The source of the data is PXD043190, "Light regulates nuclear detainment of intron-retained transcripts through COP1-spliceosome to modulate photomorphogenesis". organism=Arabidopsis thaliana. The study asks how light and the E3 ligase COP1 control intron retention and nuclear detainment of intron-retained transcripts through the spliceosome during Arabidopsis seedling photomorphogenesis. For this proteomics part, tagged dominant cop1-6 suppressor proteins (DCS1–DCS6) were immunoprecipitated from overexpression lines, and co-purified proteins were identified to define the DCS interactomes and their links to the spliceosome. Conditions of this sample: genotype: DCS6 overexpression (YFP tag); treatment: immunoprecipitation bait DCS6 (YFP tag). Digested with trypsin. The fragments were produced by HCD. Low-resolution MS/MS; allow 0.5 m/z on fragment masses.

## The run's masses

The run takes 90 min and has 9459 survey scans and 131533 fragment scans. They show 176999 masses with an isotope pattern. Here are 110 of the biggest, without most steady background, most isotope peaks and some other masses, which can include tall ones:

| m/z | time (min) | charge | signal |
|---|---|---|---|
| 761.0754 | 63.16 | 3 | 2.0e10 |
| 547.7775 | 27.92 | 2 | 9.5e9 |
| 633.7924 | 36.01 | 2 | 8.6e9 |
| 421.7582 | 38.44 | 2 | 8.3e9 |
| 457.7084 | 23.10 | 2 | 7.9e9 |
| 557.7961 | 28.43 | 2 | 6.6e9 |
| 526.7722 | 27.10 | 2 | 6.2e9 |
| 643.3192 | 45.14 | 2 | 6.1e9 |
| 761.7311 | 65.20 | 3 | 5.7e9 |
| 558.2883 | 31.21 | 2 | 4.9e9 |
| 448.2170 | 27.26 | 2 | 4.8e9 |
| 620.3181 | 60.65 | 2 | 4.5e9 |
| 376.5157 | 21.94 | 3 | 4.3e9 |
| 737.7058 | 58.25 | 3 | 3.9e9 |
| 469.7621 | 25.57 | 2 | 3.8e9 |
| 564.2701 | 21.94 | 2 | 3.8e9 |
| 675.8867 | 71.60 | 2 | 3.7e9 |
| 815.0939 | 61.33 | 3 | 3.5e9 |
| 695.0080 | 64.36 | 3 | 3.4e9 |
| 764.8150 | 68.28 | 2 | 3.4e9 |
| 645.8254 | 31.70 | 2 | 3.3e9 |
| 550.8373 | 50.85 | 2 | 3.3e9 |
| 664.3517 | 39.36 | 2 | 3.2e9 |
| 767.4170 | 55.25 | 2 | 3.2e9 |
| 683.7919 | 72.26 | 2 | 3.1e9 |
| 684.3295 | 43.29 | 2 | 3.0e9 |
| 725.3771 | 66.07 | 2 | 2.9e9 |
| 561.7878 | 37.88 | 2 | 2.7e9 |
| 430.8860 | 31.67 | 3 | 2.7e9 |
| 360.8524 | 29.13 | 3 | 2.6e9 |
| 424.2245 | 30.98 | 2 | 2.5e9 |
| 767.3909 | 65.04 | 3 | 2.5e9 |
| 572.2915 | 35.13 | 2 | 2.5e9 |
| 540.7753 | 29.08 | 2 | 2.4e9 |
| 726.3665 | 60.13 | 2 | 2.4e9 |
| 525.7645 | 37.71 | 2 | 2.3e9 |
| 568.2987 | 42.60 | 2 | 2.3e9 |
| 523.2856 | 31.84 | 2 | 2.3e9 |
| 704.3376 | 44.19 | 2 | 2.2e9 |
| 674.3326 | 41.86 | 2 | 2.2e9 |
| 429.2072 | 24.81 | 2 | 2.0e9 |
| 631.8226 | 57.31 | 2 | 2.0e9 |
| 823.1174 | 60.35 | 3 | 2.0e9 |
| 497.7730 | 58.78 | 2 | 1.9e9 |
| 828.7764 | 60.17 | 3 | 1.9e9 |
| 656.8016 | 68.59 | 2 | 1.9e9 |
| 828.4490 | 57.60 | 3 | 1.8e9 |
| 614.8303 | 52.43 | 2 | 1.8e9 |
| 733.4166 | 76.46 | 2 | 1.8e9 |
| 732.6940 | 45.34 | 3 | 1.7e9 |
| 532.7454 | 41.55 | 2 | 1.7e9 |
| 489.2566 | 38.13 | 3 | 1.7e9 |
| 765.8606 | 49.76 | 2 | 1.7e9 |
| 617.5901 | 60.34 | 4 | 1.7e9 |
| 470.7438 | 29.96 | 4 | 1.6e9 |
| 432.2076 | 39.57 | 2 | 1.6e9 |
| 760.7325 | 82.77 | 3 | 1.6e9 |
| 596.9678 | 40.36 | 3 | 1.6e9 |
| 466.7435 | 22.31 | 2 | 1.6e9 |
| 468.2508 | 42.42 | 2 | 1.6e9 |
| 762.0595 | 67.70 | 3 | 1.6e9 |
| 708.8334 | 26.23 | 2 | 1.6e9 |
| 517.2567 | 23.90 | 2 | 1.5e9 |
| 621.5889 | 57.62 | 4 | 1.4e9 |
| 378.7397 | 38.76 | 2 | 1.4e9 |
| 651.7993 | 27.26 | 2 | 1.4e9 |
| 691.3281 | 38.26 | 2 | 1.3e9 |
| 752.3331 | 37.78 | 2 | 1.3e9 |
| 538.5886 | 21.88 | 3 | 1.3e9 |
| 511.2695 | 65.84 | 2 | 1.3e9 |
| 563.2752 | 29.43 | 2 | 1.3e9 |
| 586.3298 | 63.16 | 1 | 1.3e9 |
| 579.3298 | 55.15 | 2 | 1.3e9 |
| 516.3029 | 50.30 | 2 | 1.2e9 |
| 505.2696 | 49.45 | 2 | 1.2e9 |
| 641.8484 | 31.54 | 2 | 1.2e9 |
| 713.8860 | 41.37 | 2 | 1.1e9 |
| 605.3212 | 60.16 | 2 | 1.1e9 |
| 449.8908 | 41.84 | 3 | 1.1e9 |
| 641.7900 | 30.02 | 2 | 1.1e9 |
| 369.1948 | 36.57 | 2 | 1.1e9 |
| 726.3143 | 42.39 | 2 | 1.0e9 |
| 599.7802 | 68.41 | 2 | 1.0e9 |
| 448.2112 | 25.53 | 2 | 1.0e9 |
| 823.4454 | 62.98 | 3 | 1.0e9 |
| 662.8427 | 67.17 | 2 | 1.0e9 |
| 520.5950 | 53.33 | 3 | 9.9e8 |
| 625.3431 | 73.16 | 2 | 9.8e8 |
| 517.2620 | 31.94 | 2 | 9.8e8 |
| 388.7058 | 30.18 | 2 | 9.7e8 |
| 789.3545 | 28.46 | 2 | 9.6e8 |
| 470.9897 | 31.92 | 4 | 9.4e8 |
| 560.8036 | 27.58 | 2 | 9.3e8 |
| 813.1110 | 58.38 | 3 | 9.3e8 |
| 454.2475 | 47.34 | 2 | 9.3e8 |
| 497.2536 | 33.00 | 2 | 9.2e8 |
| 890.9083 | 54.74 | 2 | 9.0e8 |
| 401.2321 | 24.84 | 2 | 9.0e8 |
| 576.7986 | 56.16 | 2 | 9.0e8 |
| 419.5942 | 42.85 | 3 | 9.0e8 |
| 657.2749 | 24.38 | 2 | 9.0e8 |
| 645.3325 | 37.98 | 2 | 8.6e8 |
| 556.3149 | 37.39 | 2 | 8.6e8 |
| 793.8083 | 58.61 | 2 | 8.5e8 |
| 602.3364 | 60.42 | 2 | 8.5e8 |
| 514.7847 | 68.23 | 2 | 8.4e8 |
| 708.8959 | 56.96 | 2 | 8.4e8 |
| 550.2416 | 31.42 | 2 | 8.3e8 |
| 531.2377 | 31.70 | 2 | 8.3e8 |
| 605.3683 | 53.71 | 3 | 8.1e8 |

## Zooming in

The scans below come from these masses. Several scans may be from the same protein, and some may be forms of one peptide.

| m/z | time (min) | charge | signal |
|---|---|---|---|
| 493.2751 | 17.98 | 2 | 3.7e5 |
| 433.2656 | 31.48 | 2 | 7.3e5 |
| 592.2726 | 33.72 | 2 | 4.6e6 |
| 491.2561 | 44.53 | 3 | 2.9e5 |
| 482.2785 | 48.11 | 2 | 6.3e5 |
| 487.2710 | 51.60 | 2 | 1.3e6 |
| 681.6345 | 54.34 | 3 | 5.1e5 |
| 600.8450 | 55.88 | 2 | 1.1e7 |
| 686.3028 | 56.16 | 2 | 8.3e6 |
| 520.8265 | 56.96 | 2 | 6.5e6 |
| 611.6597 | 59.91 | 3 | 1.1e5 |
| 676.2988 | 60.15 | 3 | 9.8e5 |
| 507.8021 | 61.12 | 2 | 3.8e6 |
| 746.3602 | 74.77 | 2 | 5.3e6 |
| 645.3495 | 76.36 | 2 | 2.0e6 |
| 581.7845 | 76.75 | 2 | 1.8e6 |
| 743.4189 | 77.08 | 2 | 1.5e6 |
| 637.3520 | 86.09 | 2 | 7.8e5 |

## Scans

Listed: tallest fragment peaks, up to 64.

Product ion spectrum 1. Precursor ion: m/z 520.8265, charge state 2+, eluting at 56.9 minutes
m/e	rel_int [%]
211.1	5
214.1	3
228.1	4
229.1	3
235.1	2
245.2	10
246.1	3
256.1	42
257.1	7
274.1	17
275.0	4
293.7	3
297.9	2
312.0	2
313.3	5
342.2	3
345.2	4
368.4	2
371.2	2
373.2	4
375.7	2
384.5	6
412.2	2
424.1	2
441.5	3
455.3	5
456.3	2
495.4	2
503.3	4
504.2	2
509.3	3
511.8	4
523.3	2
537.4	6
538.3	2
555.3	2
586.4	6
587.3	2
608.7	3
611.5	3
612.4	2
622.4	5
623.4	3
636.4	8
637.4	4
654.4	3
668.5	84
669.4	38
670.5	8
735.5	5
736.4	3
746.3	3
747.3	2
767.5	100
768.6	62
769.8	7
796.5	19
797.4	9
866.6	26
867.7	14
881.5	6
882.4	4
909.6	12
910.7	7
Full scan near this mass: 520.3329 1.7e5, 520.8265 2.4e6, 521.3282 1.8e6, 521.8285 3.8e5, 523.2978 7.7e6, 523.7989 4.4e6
ID: SSVVGRPILL [99%]
Annotation: 767.5 [y7+]; 668.5 [y6+]; 768.6 [y7+ M+1]; 256.1 [b3-H2O+]; 669.4 [y6+ M+1]; 866.6 [y8+]; 796.5 [b8+]; 274.1 [b3+]; 867.7 [y8+ M+1]; 909.6 [b9+]; 245.2 [y2+]; 797.4 [b8+ M+1]; 910.7 [b9+ M+1]; 586.4 [b6+]; 455.3 [y4+]; 345.2 [a4+]; 373.2 [b4+]; 611.5 [y5+]; 587.3 [b6+ M+1]; 412.2 [b5-H2O+]

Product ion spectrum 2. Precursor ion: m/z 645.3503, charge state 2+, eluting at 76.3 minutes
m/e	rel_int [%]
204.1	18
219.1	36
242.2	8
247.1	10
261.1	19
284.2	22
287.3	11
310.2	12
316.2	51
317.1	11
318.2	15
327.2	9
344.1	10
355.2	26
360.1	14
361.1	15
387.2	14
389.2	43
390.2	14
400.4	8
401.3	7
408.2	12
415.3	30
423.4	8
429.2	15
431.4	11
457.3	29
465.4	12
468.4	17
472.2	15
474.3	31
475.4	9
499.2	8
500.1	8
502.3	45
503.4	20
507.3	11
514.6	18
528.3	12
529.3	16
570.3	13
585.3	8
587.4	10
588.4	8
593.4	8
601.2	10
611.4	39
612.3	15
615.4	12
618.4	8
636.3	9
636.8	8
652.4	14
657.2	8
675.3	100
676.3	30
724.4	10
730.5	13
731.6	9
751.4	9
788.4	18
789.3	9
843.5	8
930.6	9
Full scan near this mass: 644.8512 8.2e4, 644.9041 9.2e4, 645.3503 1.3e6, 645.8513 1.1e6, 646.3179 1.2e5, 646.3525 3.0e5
ID: FAIGLLPAM(+15.99)VGGQ [99%]
Annotation: 675.3 [y7+]; 502.3 [b5+]; 389.2 [b4+]; 219.1 [b2+]; 474.3 [a5+]; 676.3 [y7+ M+1]; 503.4 [b5+ M+1]; 261.1 [y3+]; 204.1 [y2+]; 788.4 [y8+]; 361.1 [a4+]; 360.1 [y4+]; 390.2 [b4+ M+1]; 615.4 [b6+]; 507.3 [y5+]; 636.3 [precursor-H2O++]; 930.6 [b9+]; 789.3 [y8+ M+1]

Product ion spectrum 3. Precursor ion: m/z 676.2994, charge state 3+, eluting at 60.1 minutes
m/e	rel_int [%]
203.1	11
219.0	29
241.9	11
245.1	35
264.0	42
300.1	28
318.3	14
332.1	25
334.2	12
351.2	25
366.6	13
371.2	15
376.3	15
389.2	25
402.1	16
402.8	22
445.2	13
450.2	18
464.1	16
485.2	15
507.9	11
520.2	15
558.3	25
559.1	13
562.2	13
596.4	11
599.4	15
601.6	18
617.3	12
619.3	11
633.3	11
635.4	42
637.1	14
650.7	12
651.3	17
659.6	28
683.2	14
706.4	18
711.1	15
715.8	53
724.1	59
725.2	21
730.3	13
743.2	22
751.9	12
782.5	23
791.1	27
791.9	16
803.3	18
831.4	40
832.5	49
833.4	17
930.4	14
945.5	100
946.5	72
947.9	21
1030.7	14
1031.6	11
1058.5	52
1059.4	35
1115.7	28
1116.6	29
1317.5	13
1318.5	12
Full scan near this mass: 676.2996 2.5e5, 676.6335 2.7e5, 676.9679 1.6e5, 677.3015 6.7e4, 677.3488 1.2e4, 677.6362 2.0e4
ID: SDFREPVNIGSDEMVSMN [99%]
Annotation: 945.5 [b8+]; 946.5 [b8+ M+1]; 724.1 [b13++]; 1058.5 [b9+]; 635.4 [b5+]; 264.0 [y2+]; 831.4 [b7+]; 1059.4 [b9+ M+1]; 659.6 [b12++]; 1115.7 [b10+]; 332.1 [b3-H2O+]; 558.3 [b10++]; 351.2 [y3+]; 947.9 [b17++]; 450.2 [y4+]; 318.3 [b5++]; 366.6 [b6++]; 1317.5 [b12+]; 334.2 [y3-NH3+]; 617.3 [b5-H2O+]; 1318.5 [b12+ M+1]; 203.1 [b2+]

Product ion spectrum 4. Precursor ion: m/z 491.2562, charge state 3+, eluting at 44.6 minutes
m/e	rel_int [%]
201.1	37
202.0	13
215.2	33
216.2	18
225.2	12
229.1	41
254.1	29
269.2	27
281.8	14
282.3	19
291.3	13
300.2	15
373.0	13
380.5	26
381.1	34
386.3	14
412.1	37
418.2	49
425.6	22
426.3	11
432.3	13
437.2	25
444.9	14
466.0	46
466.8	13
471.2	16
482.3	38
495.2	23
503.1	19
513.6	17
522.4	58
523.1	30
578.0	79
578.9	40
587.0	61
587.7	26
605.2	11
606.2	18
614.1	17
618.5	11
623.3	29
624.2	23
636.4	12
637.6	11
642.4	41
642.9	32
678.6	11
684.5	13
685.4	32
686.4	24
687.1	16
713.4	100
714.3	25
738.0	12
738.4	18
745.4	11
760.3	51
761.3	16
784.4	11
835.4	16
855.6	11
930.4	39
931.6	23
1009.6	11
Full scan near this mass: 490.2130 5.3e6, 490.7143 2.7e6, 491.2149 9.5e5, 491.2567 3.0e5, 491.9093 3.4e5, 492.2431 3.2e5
ID: EAVELGLHQGFGSK [99%]
Annotation: 587.0 [y11++]; 522.4 [y10++]; 760.3 [y7+]; 466.0 [y9++]; 930.4 [y9+]; 201.1 [b2+]; 381.1 [y7++]; 623.3 [y6+]; 437.2 [y8++]; 495.2 [y5+]; 931.6 [y9+ M+1]; 606.2 [y6-NH3+]; 761.3 [y7+ M+1]; 300.2 [b3+]; 291.3 [y3+]; 636.4 [y12++]

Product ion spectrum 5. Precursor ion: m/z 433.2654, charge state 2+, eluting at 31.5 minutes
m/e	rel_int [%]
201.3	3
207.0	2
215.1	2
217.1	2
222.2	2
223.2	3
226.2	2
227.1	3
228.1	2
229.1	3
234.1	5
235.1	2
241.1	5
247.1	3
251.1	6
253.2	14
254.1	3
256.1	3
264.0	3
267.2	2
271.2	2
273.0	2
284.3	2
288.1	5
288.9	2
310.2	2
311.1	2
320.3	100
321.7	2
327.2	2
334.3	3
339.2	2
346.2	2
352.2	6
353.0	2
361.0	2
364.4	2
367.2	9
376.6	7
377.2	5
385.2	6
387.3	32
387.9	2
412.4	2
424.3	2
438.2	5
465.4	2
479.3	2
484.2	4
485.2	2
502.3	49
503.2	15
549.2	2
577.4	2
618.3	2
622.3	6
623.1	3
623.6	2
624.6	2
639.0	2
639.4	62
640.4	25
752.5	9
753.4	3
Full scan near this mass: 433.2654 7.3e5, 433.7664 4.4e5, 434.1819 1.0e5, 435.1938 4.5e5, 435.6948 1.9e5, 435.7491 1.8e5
ID: IIHDVLR [99%]
Annotation: 320.3 [y5++]; 639.4 [y5+]; 502.3 [y4+]; 387.3 [y3+]; 640.4 [y5+ M+1]; 503.2 [y4+ M+1]; 752.5 [y6+]; 288.1 [y2+]; 484.2 [y4-H2O+]; 753.4 [y6+ M+1]; 227.1 [b2+]; 364.4 [b3+]; 271.2 [y2-NH3+]

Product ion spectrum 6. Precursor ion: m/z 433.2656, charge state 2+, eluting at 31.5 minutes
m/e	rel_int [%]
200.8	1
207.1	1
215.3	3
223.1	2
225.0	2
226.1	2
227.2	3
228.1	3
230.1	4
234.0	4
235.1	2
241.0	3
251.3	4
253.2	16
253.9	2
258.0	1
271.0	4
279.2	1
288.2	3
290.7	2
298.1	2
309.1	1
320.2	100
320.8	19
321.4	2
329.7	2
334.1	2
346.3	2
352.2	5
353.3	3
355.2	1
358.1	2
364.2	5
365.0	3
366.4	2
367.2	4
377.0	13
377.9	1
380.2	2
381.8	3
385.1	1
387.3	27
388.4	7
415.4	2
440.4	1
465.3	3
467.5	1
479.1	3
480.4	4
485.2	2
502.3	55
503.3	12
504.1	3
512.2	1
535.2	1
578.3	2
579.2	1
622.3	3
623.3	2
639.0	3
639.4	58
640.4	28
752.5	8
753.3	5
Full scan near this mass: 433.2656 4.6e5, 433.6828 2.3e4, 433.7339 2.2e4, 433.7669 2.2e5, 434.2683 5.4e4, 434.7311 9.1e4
Same precursor as scan 5 and at about the same time. Recurring here: scan 5's b2+, b3+, y2+, y3+, y4+, y5+, y5++ and y6+.
ID: IIHDVLR [99%]
Annotation: 320.2 [y5++]; 639.4 [y5+]; 502.3 [y4+]; 640.4 [y5+ M+1]; 387.3 [y3+]; 377.0 [y6++]; 503.3 [y4+ M+1]; 752.5 [y6+]; 388.4 [y3+ M+1]; 753.3 [y6+ M+1]; 364.2 [b3+]; 622.3 [y5-NH3+]; 227.2 [b2+]; 288.2 [y2+]; 623.3 [y5-NH3+ M+1]

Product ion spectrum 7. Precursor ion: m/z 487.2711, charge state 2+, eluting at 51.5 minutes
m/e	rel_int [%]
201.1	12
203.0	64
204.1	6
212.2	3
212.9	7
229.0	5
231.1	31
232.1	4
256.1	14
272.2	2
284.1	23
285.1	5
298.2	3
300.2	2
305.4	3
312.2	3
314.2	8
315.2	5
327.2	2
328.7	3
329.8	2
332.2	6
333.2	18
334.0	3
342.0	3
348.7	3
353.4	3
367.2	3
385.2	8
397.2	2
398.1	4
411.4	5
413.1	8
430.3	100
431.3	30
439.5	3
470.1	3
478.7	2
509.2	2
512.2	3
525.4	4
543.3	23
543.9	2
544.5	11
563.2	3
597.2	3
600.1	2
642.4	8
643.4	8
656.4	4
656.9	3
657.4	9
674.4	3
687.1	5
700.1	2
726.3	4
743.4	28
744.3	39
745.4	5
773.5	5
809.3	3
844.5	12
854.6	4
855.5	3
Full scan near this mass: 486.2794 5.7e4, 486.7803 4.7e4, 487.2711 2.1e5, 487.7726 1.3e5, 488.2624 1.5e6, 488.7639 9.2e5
ID: TETVLPWK [99%]
Annotation: 430.3 [y3+]; 203.0 [a2+]; 231.1 [b2+]; 743.4 [y6+]; 543.3 [y4+]; 333.2 [y2+]; 314.2 [b3-H2O+]; 642.4 [y5+]; 332.2 [b3+]

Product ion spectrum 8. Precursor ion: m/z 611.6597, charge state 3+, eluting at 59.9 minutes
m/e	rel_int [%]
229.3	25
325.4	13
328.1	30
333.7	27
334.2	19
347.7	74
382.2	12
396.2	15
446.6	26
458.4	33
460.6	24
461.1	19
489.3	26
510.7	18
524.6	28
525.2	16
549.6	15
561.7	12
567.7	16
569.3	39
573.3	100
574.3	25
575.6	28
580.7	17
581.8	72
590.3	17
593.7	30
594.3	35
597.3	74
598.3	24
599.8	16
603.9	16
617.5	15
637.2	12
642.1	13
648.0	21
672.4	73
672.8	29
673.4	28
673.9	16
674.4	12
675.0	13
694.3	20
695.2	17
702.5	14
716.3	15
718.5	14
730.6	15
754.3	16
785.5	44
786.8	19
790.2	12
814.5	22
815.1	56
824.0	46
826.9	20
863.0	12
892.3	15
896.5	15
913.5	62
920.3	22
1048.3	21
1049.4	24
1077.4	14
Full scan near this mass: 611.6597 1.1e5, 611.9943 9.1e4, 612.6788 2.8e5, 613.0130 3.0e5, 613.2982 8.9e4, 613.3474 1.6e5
ID: YRNYPPEQLVDIVAR [99%]
Annotation: 573.3 [y5+]; 347.7 [b5++]; 597.3 [b4+]; 672.4 [y6+]; 913.5 [y8+]; 785.5 [y7+]; 458.4 [y4+]; 574.3 [y5+ M+1]; 598.3 [b4+ M+1]; 694.3 [b5+]; 396.2 [b6++]; 896.5 [y8-NH3+]

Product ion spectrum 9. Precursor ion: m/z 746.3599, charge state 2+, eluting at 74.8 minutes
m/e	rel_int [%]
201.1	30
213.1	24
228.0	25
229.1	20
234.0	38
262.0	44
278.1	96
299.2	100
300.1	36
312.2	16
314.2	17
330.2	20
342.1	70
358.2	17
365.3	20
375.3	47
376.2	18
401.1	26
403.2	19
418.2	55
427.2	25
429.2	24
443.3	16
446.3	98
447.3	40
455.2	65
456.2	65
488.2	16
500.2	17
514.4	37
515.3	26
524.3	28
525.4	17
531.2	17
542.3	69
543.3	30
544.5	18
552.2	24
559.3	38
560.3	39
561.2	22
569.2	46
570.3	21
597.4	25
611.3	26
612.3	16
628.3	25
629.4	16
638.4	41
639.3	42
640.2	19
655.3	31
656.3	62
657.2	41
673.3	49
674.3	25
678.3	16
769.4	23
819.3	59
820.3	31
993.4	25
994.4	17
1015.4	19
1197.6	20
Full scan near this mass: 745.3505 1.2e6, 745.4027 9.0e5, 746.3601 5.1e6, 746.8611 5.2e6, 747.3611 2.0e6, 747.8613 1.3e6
ID: ALNFINPDELSMQ [99%]
Annotation: 299.2 [b3+]; 446.3 [b4+]; 278.1 [y2+]; 542.3 [b5-NH3+]; 819.3 [y7+]; 418.2 [a4+]; 673.3 [b6+]; 447.3 [b4+ M+1]; 559.3 [b5+]; 655.3 [b6-H2O+]; 820.3 [y7+ M+1]; 543.3 [b5-NH3+ M+1]; 674.3 [b6+ M+1]; 429.2 [b4-NH3+]; 365.3 [y3+]; 1197.6 [b11-NH3+]

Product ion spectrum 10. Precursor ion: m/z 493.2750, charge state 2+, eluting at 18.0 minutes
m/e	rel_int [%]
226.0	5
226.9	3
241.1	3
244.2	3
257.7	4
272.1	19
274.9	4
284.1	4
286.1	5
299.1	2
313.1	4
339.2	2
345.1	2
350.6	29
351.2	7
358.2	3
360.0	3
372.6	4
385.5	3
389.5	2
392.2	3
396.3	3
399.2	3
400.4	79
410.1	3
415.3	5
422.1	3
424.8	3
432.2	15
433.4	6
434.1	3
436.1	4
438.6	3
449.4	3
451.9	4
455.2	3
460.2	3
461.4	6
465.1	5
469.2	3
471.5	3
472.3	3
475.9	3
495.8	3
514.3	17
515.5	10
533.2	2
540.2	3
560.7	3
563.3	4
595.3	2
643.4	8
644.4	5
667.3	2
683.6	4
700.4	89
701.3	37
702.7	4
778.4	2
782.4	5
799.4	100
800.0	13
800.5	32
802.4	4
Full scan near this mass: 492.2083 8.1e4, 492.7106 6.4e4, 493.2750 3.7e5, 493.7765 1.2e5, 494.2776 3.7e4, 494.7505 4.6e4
ID: SVVGENKPR [99%]
Annotation: 799.4 [y7+]; 700.4 [y6+]; 400.4 [y3+ or y7++]; 701.3 [y6+ M+1]; 350.6 [y6++]; 272.1 [y2+]; 514.3 [y4+]; 643.4 [y5+]; 782.4 [y7-NH3+]

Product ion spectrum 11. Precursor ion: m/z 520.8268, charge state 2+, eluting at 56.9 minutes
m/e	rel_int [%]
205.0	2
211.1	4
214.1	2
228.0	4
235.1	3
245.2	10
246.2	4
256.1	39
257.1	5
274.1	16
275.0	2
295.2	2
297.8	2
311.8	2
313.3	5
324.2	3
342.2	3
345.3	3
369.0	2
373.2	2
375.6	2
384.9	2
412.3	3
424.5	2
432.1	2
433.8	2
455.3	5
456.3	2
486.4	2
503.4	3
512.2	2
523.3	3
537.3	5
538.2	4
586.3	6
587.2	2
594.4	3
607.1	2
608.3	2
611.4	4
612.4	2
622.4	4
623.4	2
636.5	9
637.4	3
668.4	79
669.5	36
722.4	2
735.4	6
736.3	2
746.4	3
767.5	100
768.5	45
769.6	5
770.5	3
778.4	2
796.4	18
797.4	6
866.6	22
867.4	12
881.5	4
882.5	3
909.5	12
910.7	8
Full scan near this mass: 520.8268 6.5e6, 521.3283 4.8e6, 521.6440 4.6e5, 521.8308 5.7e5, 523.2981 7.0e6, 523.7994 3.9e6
Same precursor as scan 1 and at about the same time. Recurring here: that scan's b8+, b9+, y2+, y4+, y5+, y6+, y7+ and y8+.
ID: SSVVGRPILL [99%]
Annotation: 767.5 [y7+]; 668.4 [y6+]; 768.5 [y7+ M+1]; 256.1 [b3-H2O+]; 669.5 [y6+ M+1]; 866.6 [y8+]; 796.4 [b8+]; 274.1 [b3+]; 867.4 [y8+ M+1]; 909.5 [b9+]; 245.2 [y2+]; 910.7 [b9+ M+1]; 797.4 [b8+ M+1]; 586.3 [b6+]; 455.3 [y4+]; 611.4 [y5+]; 594.4 [y5-NH3+]; 587.2 [b6+ M+1]; 373.2 [b4+]; 456.3 [y4+ M+1]; 778.4 [b8-H2O+]

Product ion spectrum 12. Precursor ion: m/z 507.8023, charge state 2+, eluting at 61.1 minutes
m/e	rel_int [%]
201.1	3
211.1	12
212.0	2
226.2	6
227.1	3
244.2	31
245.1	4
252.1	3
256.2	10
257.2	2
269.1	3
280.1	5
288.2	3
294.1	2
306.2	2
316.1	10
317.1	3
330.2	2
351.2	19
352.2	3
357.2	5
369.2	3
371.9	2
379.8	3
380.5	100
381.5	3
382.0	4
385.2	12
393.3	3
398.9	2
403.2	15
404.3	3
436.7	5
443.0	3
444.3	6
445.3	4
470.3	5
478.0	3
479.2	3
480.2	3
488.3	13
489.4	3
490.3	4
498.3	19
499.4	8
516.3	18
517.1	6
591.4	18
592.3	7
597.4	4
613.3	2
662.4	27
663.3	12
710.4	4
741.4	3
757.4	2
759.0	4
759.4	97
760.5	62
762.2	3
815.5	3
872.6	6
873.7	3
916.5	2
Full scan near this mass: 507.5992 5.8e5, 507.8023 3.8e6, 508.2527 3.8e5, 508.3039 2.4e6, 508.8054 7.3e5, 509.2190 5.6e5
ID: AALPAFSLPK [99%]
Annotation: 380.5 [y7++]; 759.4 [y7+]; 244.2 [y2+]; 662.4 [y6+]; 591.4 [y5+]; 663.3 [y6+ M+1]; 256.2 [b3+]; 592.3 [y5+ M+1]; 444.3 [y4+]; 872.6 [y8+]; 226.2 [y2-H2O+]; 357.2 [y3+]; 873.7 [y8+ M+1]; 741.4 [y7-H2O+]

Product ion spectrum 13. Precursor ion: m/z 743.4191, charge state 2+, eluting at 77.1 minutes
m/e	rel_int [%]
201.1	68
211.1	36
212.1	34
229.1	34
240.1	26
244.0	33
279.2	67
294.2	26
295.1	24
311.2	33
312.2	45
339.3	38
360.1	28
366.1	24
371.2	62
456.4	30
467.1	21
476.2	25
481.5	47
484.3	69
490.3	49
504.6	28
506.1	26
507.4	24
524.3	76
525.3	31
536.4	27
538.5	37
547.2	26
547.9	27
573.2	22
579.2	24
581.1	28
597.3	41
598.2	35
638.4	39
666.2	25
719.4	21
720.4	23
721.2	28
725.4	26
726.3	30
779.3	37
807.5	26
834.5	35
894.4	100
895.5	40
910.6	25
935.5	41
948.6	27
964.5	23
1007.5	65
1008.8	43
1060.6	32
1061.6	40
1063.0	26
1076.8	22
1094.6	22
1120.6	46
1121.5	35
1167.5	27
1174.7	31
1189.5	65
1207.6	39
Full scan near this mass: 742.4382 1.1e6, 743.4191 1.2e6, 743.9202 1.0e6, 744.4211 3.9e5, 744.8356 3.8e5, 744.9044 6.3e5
ID: GQKPLPGTDIISLF [99%]
Annotation: 894.4 [b9+]; 524.3 [b5+]; 279.2 [y2+]; 1007.5 [b10+]; 1120.6 [b11+]; 895.5 [b9+ M+1]; 1207.6 [b12+]; 779.3 [b8+]; 1121.5 [b11+ M+1]; 525.3 [b5+ M+1]; 366.1 [y3+]

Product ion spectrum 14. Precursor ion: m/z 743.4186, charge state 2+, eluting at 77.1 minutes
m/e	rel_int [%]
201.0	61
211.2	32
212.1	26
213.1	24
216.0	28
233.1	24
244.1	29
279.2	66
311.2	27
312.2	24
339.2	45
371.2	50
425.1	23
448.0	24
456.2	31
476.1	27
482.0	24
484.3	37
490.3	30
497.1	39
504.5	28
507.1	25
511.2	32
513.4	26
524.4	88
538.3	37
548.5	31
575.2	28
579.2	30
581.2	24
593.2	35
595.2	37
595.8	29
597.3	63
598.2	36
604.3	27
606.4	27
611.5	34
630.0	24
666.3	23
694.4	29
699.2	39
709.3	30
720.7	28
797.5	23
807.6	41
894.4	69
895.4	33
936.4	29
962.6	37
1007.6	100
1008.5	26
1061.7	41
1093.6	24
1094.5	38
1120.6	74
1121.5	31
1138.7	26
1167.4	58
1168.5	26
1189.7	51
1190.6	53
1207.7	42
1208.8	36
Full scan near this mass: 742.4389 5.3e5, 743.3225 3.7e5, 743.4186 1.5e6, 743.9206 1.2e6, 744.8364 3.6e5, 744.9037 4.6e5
The same precursor as scan 13 and at about the same time. Shared peaks include that scan's b5+, b9+, b10+, b11+, b12+ and y2+.
ID: GQKPLPGTDIISLF [70%]
Annotation: 1007.6 [b10+]; 524.4 [b5+]; 1120.6 [b11+]; 894.4 [b9+]; 279.2 [y2+]; 1189.7 [b12-H2O+]; 1207.7 [b12+]; 962.6 [y9+]; 1208.8 [b12+ M+1]; 895.4 [b9+ M+1]; 1121.5 [b11+ M+1]; 504.5 [b10++]; 604.3 [b6-NH3+]; 1008.5 [b10+ M+1]

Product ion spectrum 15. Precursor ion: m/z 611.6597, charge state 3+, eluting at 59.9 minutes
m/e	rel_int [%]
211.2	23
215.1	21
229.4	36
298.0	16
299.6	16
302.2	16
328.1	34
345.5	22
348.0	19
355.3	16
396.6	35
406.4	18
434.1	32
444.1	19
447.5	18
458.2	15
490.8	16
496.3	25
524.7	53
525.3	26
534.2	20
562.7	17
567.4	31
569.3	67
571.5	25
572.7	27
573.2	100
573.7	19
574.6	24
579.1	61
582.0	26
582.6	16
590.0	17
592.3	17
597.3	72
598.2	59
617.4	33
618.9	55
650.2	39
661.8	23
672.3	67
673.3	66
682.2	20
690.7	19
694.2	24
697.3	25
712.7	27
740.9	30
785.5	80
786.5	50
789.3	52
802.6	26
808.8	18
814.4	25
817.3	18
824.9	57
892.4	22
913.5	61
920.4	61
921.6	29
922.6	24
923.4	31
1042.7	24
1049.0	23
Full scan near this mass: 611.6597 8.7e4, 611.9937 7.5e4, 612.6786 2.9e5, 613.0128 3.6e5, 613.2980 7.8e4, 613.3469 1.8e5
The same precursor as scan 8 and at about the same time. The peaks in common include scan 8's b4+, b5+, y4+, y5+, y6+, y7+ and y8+.
ID: YRNYPPEQLVDIVAR [99%]
Annotation: 573.2 [y5+]; 785.5 [y7+]; 597.3 [b4+]; 672.3 [y6+]; 920.4 [b7+]; 913.5 [y8+]; 618.9 [y11++]; 524.7 [b8++]; 786.5 [y7+ M+1]; 434.1 [b3+]; 694.2 [b5+]; 1042.7 [y9+]; 302.2 [b2-H2O+]; 458.2 [y4+]

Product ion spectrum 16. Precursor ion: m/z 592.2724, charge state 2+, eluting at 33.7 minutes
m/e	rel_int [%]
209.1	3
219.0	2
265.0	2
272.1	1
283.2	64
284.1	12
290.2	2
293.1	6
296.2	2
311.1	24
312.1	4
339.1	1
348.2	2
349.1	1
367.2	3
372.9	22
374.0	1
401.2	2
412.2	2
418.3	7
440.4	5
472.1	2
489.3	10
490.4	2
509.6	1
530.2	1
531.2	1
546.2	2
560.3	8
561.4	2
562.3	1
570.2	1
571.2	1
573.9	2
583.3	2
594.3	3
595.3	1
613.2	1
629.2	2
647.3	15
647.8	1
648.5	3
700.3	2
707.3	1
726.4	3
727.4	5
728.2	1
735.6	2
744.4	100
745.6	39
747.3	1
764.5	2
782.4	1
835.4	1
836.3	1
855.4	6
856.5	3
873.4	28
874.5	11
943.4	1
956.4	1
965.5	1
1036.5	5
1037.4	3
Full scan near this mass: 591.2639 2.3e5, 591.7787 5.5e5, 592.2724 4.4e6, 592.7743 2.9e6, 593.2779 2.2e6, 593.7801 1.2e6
ID: FYEPSAAQDR [99%]
Annotation: 744.4 [y7+]; 283.2 [a2+]; 745.6 [y7+ M+1]; 873.4 [y8+]; 311.1 [b2+]; 372.9 [y7++]; 647.3 [y6+]; 874.5 [y8+ M+1]; 489.3 [y4+]; 560.3 [y5+]; 418.3 [y3+]; 855.4 [y8-H2O+]; 293.1 [b2-H2O+]; 1036.5 [y9+]; 727.4 [y7-NH3+]; 726.4 [y7-H2O+]; 1037.4 [y9+ M+1]; 290.2 [y2+]; 583.3 [precursor-H2O++]; 561.4 [y5+ M+1]; 490.4 [y4+ M+1]; 728.2 [y7-NH3+ M+1]

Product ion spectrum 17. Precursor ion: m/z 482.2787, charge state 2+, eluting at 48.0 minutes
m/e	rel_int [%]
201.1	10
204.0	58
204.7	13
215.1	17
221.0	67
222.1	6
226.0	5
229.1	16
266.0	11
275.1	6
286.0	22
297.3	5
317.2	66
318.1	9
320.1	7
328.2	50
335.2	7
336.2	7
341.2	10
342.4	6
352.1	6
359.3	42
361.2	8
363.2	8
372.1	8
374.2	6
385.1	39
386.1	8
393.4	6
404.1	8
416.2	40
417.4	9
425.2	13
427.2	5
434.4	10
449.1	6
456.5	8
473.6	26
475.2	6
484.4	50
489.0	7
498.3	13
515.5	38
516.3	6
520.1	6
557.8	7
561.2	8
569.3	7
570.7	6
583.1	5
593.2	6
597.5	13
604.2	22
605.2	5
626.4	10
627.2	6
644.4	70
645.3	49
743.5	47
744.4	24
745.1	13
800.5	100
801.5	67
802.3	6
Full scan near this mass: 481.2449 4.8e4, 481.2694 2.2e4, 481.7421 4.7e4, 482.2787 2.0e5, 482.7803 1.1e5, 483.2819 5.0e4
ID: YGVEVVIGK [99%]
Annotation: 800.5 [y8+]; 644.4 [y6+]; 801.5 [y8+ M+1]; 221.0 [b2+]; 317.2 [y3+]; 204.0 [y2+]; 743.5 [y7+]; 416.2 [y4+]; 515.5 [y5+]; 473.6 [precursor-H2O++]; 744.4 [y7+ M+1]; 498.3 [y5-NH3+]; 626.4 [y6-H2O+]; 417.4 [y4+ M+1]; 320.1 [b3+]; 449.1 [b4+]

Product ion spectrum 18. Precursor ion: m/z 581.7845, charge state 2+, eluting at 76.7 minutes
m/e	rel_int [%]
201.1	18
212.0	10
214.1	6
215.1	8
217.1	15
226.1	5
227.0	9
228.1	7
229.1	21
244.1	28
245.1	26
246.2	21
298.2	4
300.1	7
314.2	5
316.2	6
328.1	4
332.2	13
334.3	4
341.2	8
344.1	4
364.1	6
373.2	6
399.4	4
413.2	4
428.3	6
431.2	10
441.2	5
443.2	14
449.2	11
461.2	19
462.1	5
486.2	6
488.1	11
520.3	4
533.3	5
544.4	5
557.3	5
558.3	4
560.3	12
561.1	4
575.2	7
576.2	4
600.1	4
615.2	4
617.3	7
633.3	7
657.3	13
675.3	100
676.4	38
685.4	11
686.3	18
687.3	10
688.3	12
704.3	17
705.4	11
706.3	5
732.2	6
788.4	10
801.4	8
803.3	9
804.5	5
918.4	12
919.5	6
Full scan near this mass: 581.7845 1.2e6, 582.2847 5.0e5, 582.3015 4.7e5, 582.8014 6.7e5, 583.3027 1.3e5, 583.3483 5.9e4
ID: DQPFSEVDIL [99%]
Annotation: 675.3 [y6+]; 676.4 [y6+ M+1]; 244.1 [b2+]; 245.1 [y2+]; 686.3 [b6-H2O+]; 704.3 [b6+]; 657.3 [y6-H2O+]; 918.4 [b8+]; 488.1 [b4+]; 803.3 [b7+]; 227.0 [b2-NH3+]; 341.2 [b3+]; 575.2 [b5+]; 441.2 [y4-H2O+]; 557.3 [b5-H2O+]; 226.1 [b2-H2O+]

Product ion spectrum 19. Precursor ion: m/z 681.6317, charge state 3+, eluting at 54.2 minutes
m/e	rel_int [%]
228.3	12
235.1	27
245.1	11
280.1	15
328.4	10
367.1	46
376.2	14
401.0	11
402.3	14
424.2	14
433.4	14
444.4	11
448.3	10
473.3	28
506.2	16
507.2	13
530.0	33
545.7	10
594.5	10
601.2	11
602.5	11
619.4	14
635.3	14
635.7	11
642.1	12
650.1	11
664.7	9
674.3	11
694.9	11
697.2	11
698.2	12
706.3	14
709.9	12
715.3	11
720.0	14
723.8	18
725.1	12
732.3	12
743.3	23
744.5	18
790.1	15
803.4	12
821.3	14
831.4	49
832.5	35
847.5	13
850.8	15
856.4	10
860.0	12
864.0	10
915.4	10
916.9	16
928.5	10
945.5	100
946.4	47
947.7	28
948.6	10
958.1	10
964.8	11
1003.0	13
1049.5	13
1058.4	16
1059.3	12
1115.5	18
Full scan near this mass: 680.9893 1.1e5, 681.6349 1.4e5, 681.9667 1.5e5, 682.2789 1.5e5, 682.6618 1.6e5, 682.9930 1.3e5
Relative to scan 3, this peptide measures about 16.00 Da heavier. Shared peaks include that scan's b5+, b7+, b8+, b9+, b10+ and b13++. Shifted by that mass: scan 3's y2+ to 280.1, y3+ to 367.1.
ID: SDFREPVNIGSDEMVSM(+15.99)N [98%]
Annotation: 945.5 [b8+]; 831.4 [b7+]; 946.4 [b8+ M+1]; 367.1 [y3+]; 530.0 [b9++]; 473.3 [b8++]; 1115.5 [b10+]; 723.8 [b13++]; 1058.4 [b9+]; 506.2 [b4+]; 280.1 [y2+]; 635.3 [b5+]; 847.5 [y15++]; 803.4 [a7+]; 732.3 [b6+]; 1059.3 [b9+ M+1]

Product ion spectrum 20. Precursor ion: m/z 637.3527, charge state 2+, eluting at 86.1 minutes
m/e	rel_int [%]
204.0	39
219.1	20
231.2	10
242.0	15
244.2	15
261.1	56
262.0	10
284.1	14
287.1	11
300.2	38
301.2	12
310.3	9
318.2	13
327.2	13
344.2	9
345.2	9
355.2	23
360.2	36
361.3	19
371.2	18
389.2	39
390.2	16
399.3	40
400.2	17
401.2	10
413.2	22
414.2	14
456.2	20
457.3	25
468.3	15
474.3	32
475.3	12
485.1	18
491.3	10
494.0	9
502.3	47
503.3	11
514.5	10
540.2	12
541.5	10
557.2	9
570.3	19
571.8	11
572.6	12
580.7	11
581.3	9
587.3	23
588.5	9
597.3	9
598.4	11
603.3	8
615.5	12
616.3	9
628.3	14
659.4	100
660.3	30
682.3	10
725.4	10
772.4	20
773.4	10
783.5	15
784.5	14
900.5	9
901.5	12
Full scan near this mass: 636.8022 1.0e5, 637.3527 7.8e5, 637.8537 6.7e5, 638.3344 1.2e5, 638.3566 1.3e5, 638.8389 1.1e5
Compared with scan 2, this peptide measures about 16.00 Da lighter. The peaks in common include scan 2's b2+, b4+, b5+, y2+, y3+ and y4+. Shifted by that mass: scan 2's y5+ to 491.3, y7+ to 659.4, y8+ to 772.4.
ID: FAIGLLPAMVGGQ [99%]
Annotation: 659.4 [y7+]; 261.1 [y3+]; 502.3 [b5+]; 389.2 [b4+]; 204.0 [y2+]; 360.2 [y4+]; 474.3 [a5+]; 660.3 [y7+ M+1]; 219.1 [b2+]; 772.4 [y8+]; 371.2 [b4-H2O+]; 783.5 [b8+]; 628.3 [precursor-H2O++]; 503.3 [b5+ M+1]; 491.3 [y5+]; 773.4 [y8+ M+1]

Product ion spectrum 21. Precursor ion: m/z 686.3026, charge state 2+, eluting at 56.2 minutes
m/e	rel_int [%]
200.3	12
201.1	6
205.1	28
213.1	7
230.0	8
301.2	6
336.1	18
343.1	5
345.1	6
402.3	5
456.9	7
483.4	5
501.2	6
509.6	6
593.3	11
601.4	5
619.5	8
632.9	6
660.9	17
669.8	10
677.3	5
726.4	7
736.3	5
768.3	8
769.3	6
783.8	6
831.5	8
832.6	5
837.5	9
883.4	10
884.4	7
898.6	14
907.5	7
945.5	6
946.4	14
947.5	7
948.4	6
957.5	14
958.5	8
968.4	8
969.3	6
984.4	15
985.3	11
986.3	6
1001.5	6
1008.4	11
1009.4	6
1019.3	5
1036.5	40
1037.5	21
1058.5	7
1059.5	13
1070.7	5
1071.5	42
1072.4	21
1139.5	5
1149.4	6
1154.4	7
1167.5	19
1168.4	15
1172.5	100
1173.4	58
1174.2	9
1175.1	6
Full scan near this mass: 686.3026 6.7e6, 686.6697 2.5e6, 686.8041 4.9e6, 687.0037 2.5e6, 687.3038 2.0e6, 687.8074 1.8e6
ID: AQTSTDRFEMW [99%]
Annotation: 1172.5 [y9+]; 1173.4 [y9+ M+1]; 1071.5 [y8+]; 1036.5 [b9+]; 205.1 [y1+]; 1072.4 [y8+ M+1]; 1037.5 [b9+ M+1]; 1167.5 [b10+]; 336.1 [y2+]; 984.4 [y7+]; 1168.4 [b10+ M+1]; 985.3 [y7+ M+1]; 1008.4 [a9+]; 883.4 [y6+]; 768.3 [y5+]; 1154.4 [y9-H2O+]; 884.4 [y6+ M+1]; 907.5 [b8+]; 301.2 [b3+]; 677.3 [precursor-H2O++]; 1139.5 [a10+]

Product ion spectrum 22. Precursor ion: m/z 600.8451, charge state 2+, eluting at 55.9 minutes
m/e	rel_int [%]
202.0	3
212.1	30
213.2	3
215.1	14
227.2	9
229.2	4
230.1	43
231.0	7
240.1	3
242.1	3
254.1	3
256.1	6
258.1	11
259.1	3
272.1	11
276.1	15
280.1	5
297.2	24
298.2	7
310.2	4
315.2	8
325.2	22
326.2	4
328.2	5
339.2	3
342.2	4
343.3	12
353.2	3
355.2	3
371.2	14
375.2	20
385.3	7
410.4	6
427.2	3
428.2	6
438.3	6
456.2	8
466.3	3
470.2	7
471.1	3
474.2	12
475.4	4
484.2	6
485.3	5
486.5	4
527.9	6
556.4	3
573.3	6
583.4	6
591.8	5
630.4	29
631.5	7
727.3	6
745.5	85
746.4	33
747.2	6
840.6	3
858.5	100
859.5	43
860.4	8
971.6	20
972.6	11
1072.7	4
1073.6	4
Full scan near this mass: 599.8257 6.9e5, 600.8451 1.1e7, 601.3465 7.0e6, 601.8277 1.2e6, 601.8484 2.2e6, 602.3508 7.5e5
ID: KTLISSSLSHK [85%]
Annotation: 858.5 [y8+]; 745.5 [y7+]; 230.1 [b2+]; 859.5 [y8+ M+1]; 746.4 [y7+ M+1]; 212.1 [b2-H2O+]; 630.4 [b6+]; 325.2 [b3-H2O+]; 971.6 [y9+]; 371.2 [y3+]; 343.3 [b3+]; 272.1 [b5++]; 972.6 [y9+ M+1]; 315.2 [a3+]; 631.5 [b6+ M+1]; 727.3 [y7-H2O+]; 484.2 [y4+]; 438.3 [b4-H2O+]; 591.8 [precursor-H2O++]; 1072.7 [y10+]; 353.2 [y3-H2O+]; 466.3 [y4-H2O+]; 840.6 [y8-H2O+]

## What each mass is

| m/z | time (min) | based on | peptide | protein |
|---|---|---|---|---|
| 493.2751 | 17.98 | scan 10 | SVVGENKPR | CER2 |
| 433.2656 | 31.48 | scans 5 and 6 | IIHDVLR | YqaJ viral recombinase domain-containing protein (A0A178WQM0) |
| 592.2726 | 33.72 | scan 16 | FYEPSAAQDR | TPLATE |
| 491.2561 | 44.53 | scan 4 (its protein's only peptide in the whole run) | EAVELGLHQGFGSK | AT1G06500 protein (Q8VY54) (rests on one peptide) |
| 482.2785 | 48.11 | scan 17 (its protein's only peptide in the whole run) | YGVEVVIGK | FAD dependent oxidoreductase domain-containing protein (A0A178UIA1) (rests on one peptide) |
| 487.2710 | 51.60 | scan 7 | TETVLPWK | YqaJ viral recombinase domain-containing protein (A0A178WQM0) |
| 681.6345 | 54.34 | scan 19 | SDFREPVNIGSDEMVSM(+15.99)N | At5g28840 |
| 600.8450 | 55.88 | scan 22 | KTLISSSLSHK | - |
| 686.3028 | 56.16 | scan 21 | AQTSTDRFEMW | At5g28840 |
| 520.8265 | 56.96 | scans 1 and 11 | SSVVGRPILL | ROPGAP6 |
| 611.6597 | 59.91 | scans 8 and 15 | YRNYPPEQLVDIVAR | HAG3 |
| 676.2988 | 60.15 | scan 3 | SDFREPVNIGSDEMVSMN | At5g28840 |
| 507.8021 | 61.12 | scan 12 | AALPAFSLPK | TPLATE |
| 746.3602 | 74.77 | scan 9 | ALNFINPDELSMQ | PDS |
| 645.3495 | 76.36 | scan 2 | FAIGLLPAM(+15.99)VGGQ | PDS |
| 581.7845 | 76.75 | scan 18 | DQPFSEVDIL | CER2 |
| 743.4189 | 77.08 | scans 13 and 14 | GQKPLPGTDIISLF | TPLATE |
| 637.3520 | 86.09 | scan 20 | FAIGLLPAMVGGQ | PDS |

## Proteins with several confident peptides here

- Scans 2, 9 and 20: 2 peptides of 15-cis-phytoene desaturase, chloroplastic/chromoplastic (PDS, Q07356). These scans cover residues 221-233 and 268-280 of its 566 residues.
- Scans 3, 19 and 21: 2 peptides of GDP-mannose 3,5-epimerase (At5g28840, Q93VR3). These scans cover residues 226-236 and 261-278 of its 377 residues.
- Scans 5, 6 and 7: 2 peptides of YqaJ viral recombinase domain-containing protein (At1g67660, A0A178WQM0). These scans cover residues 233-240 and 286-292 of its 355 residues.
- Scans 10 and 18: 2 peptides of Protein ECERIFERUM 2 (CER2, Q39048). These scans cover residues 18-26 and 255-264 of its 421 residues.
- Scans 12, 13 and 16: 3 peptides of Protein TPLATE (TPLATE, F4J8D3). These scans cover residues 102-111, 423-436 and 720-729 of its 1176 residues. Scan 14 may belong here too.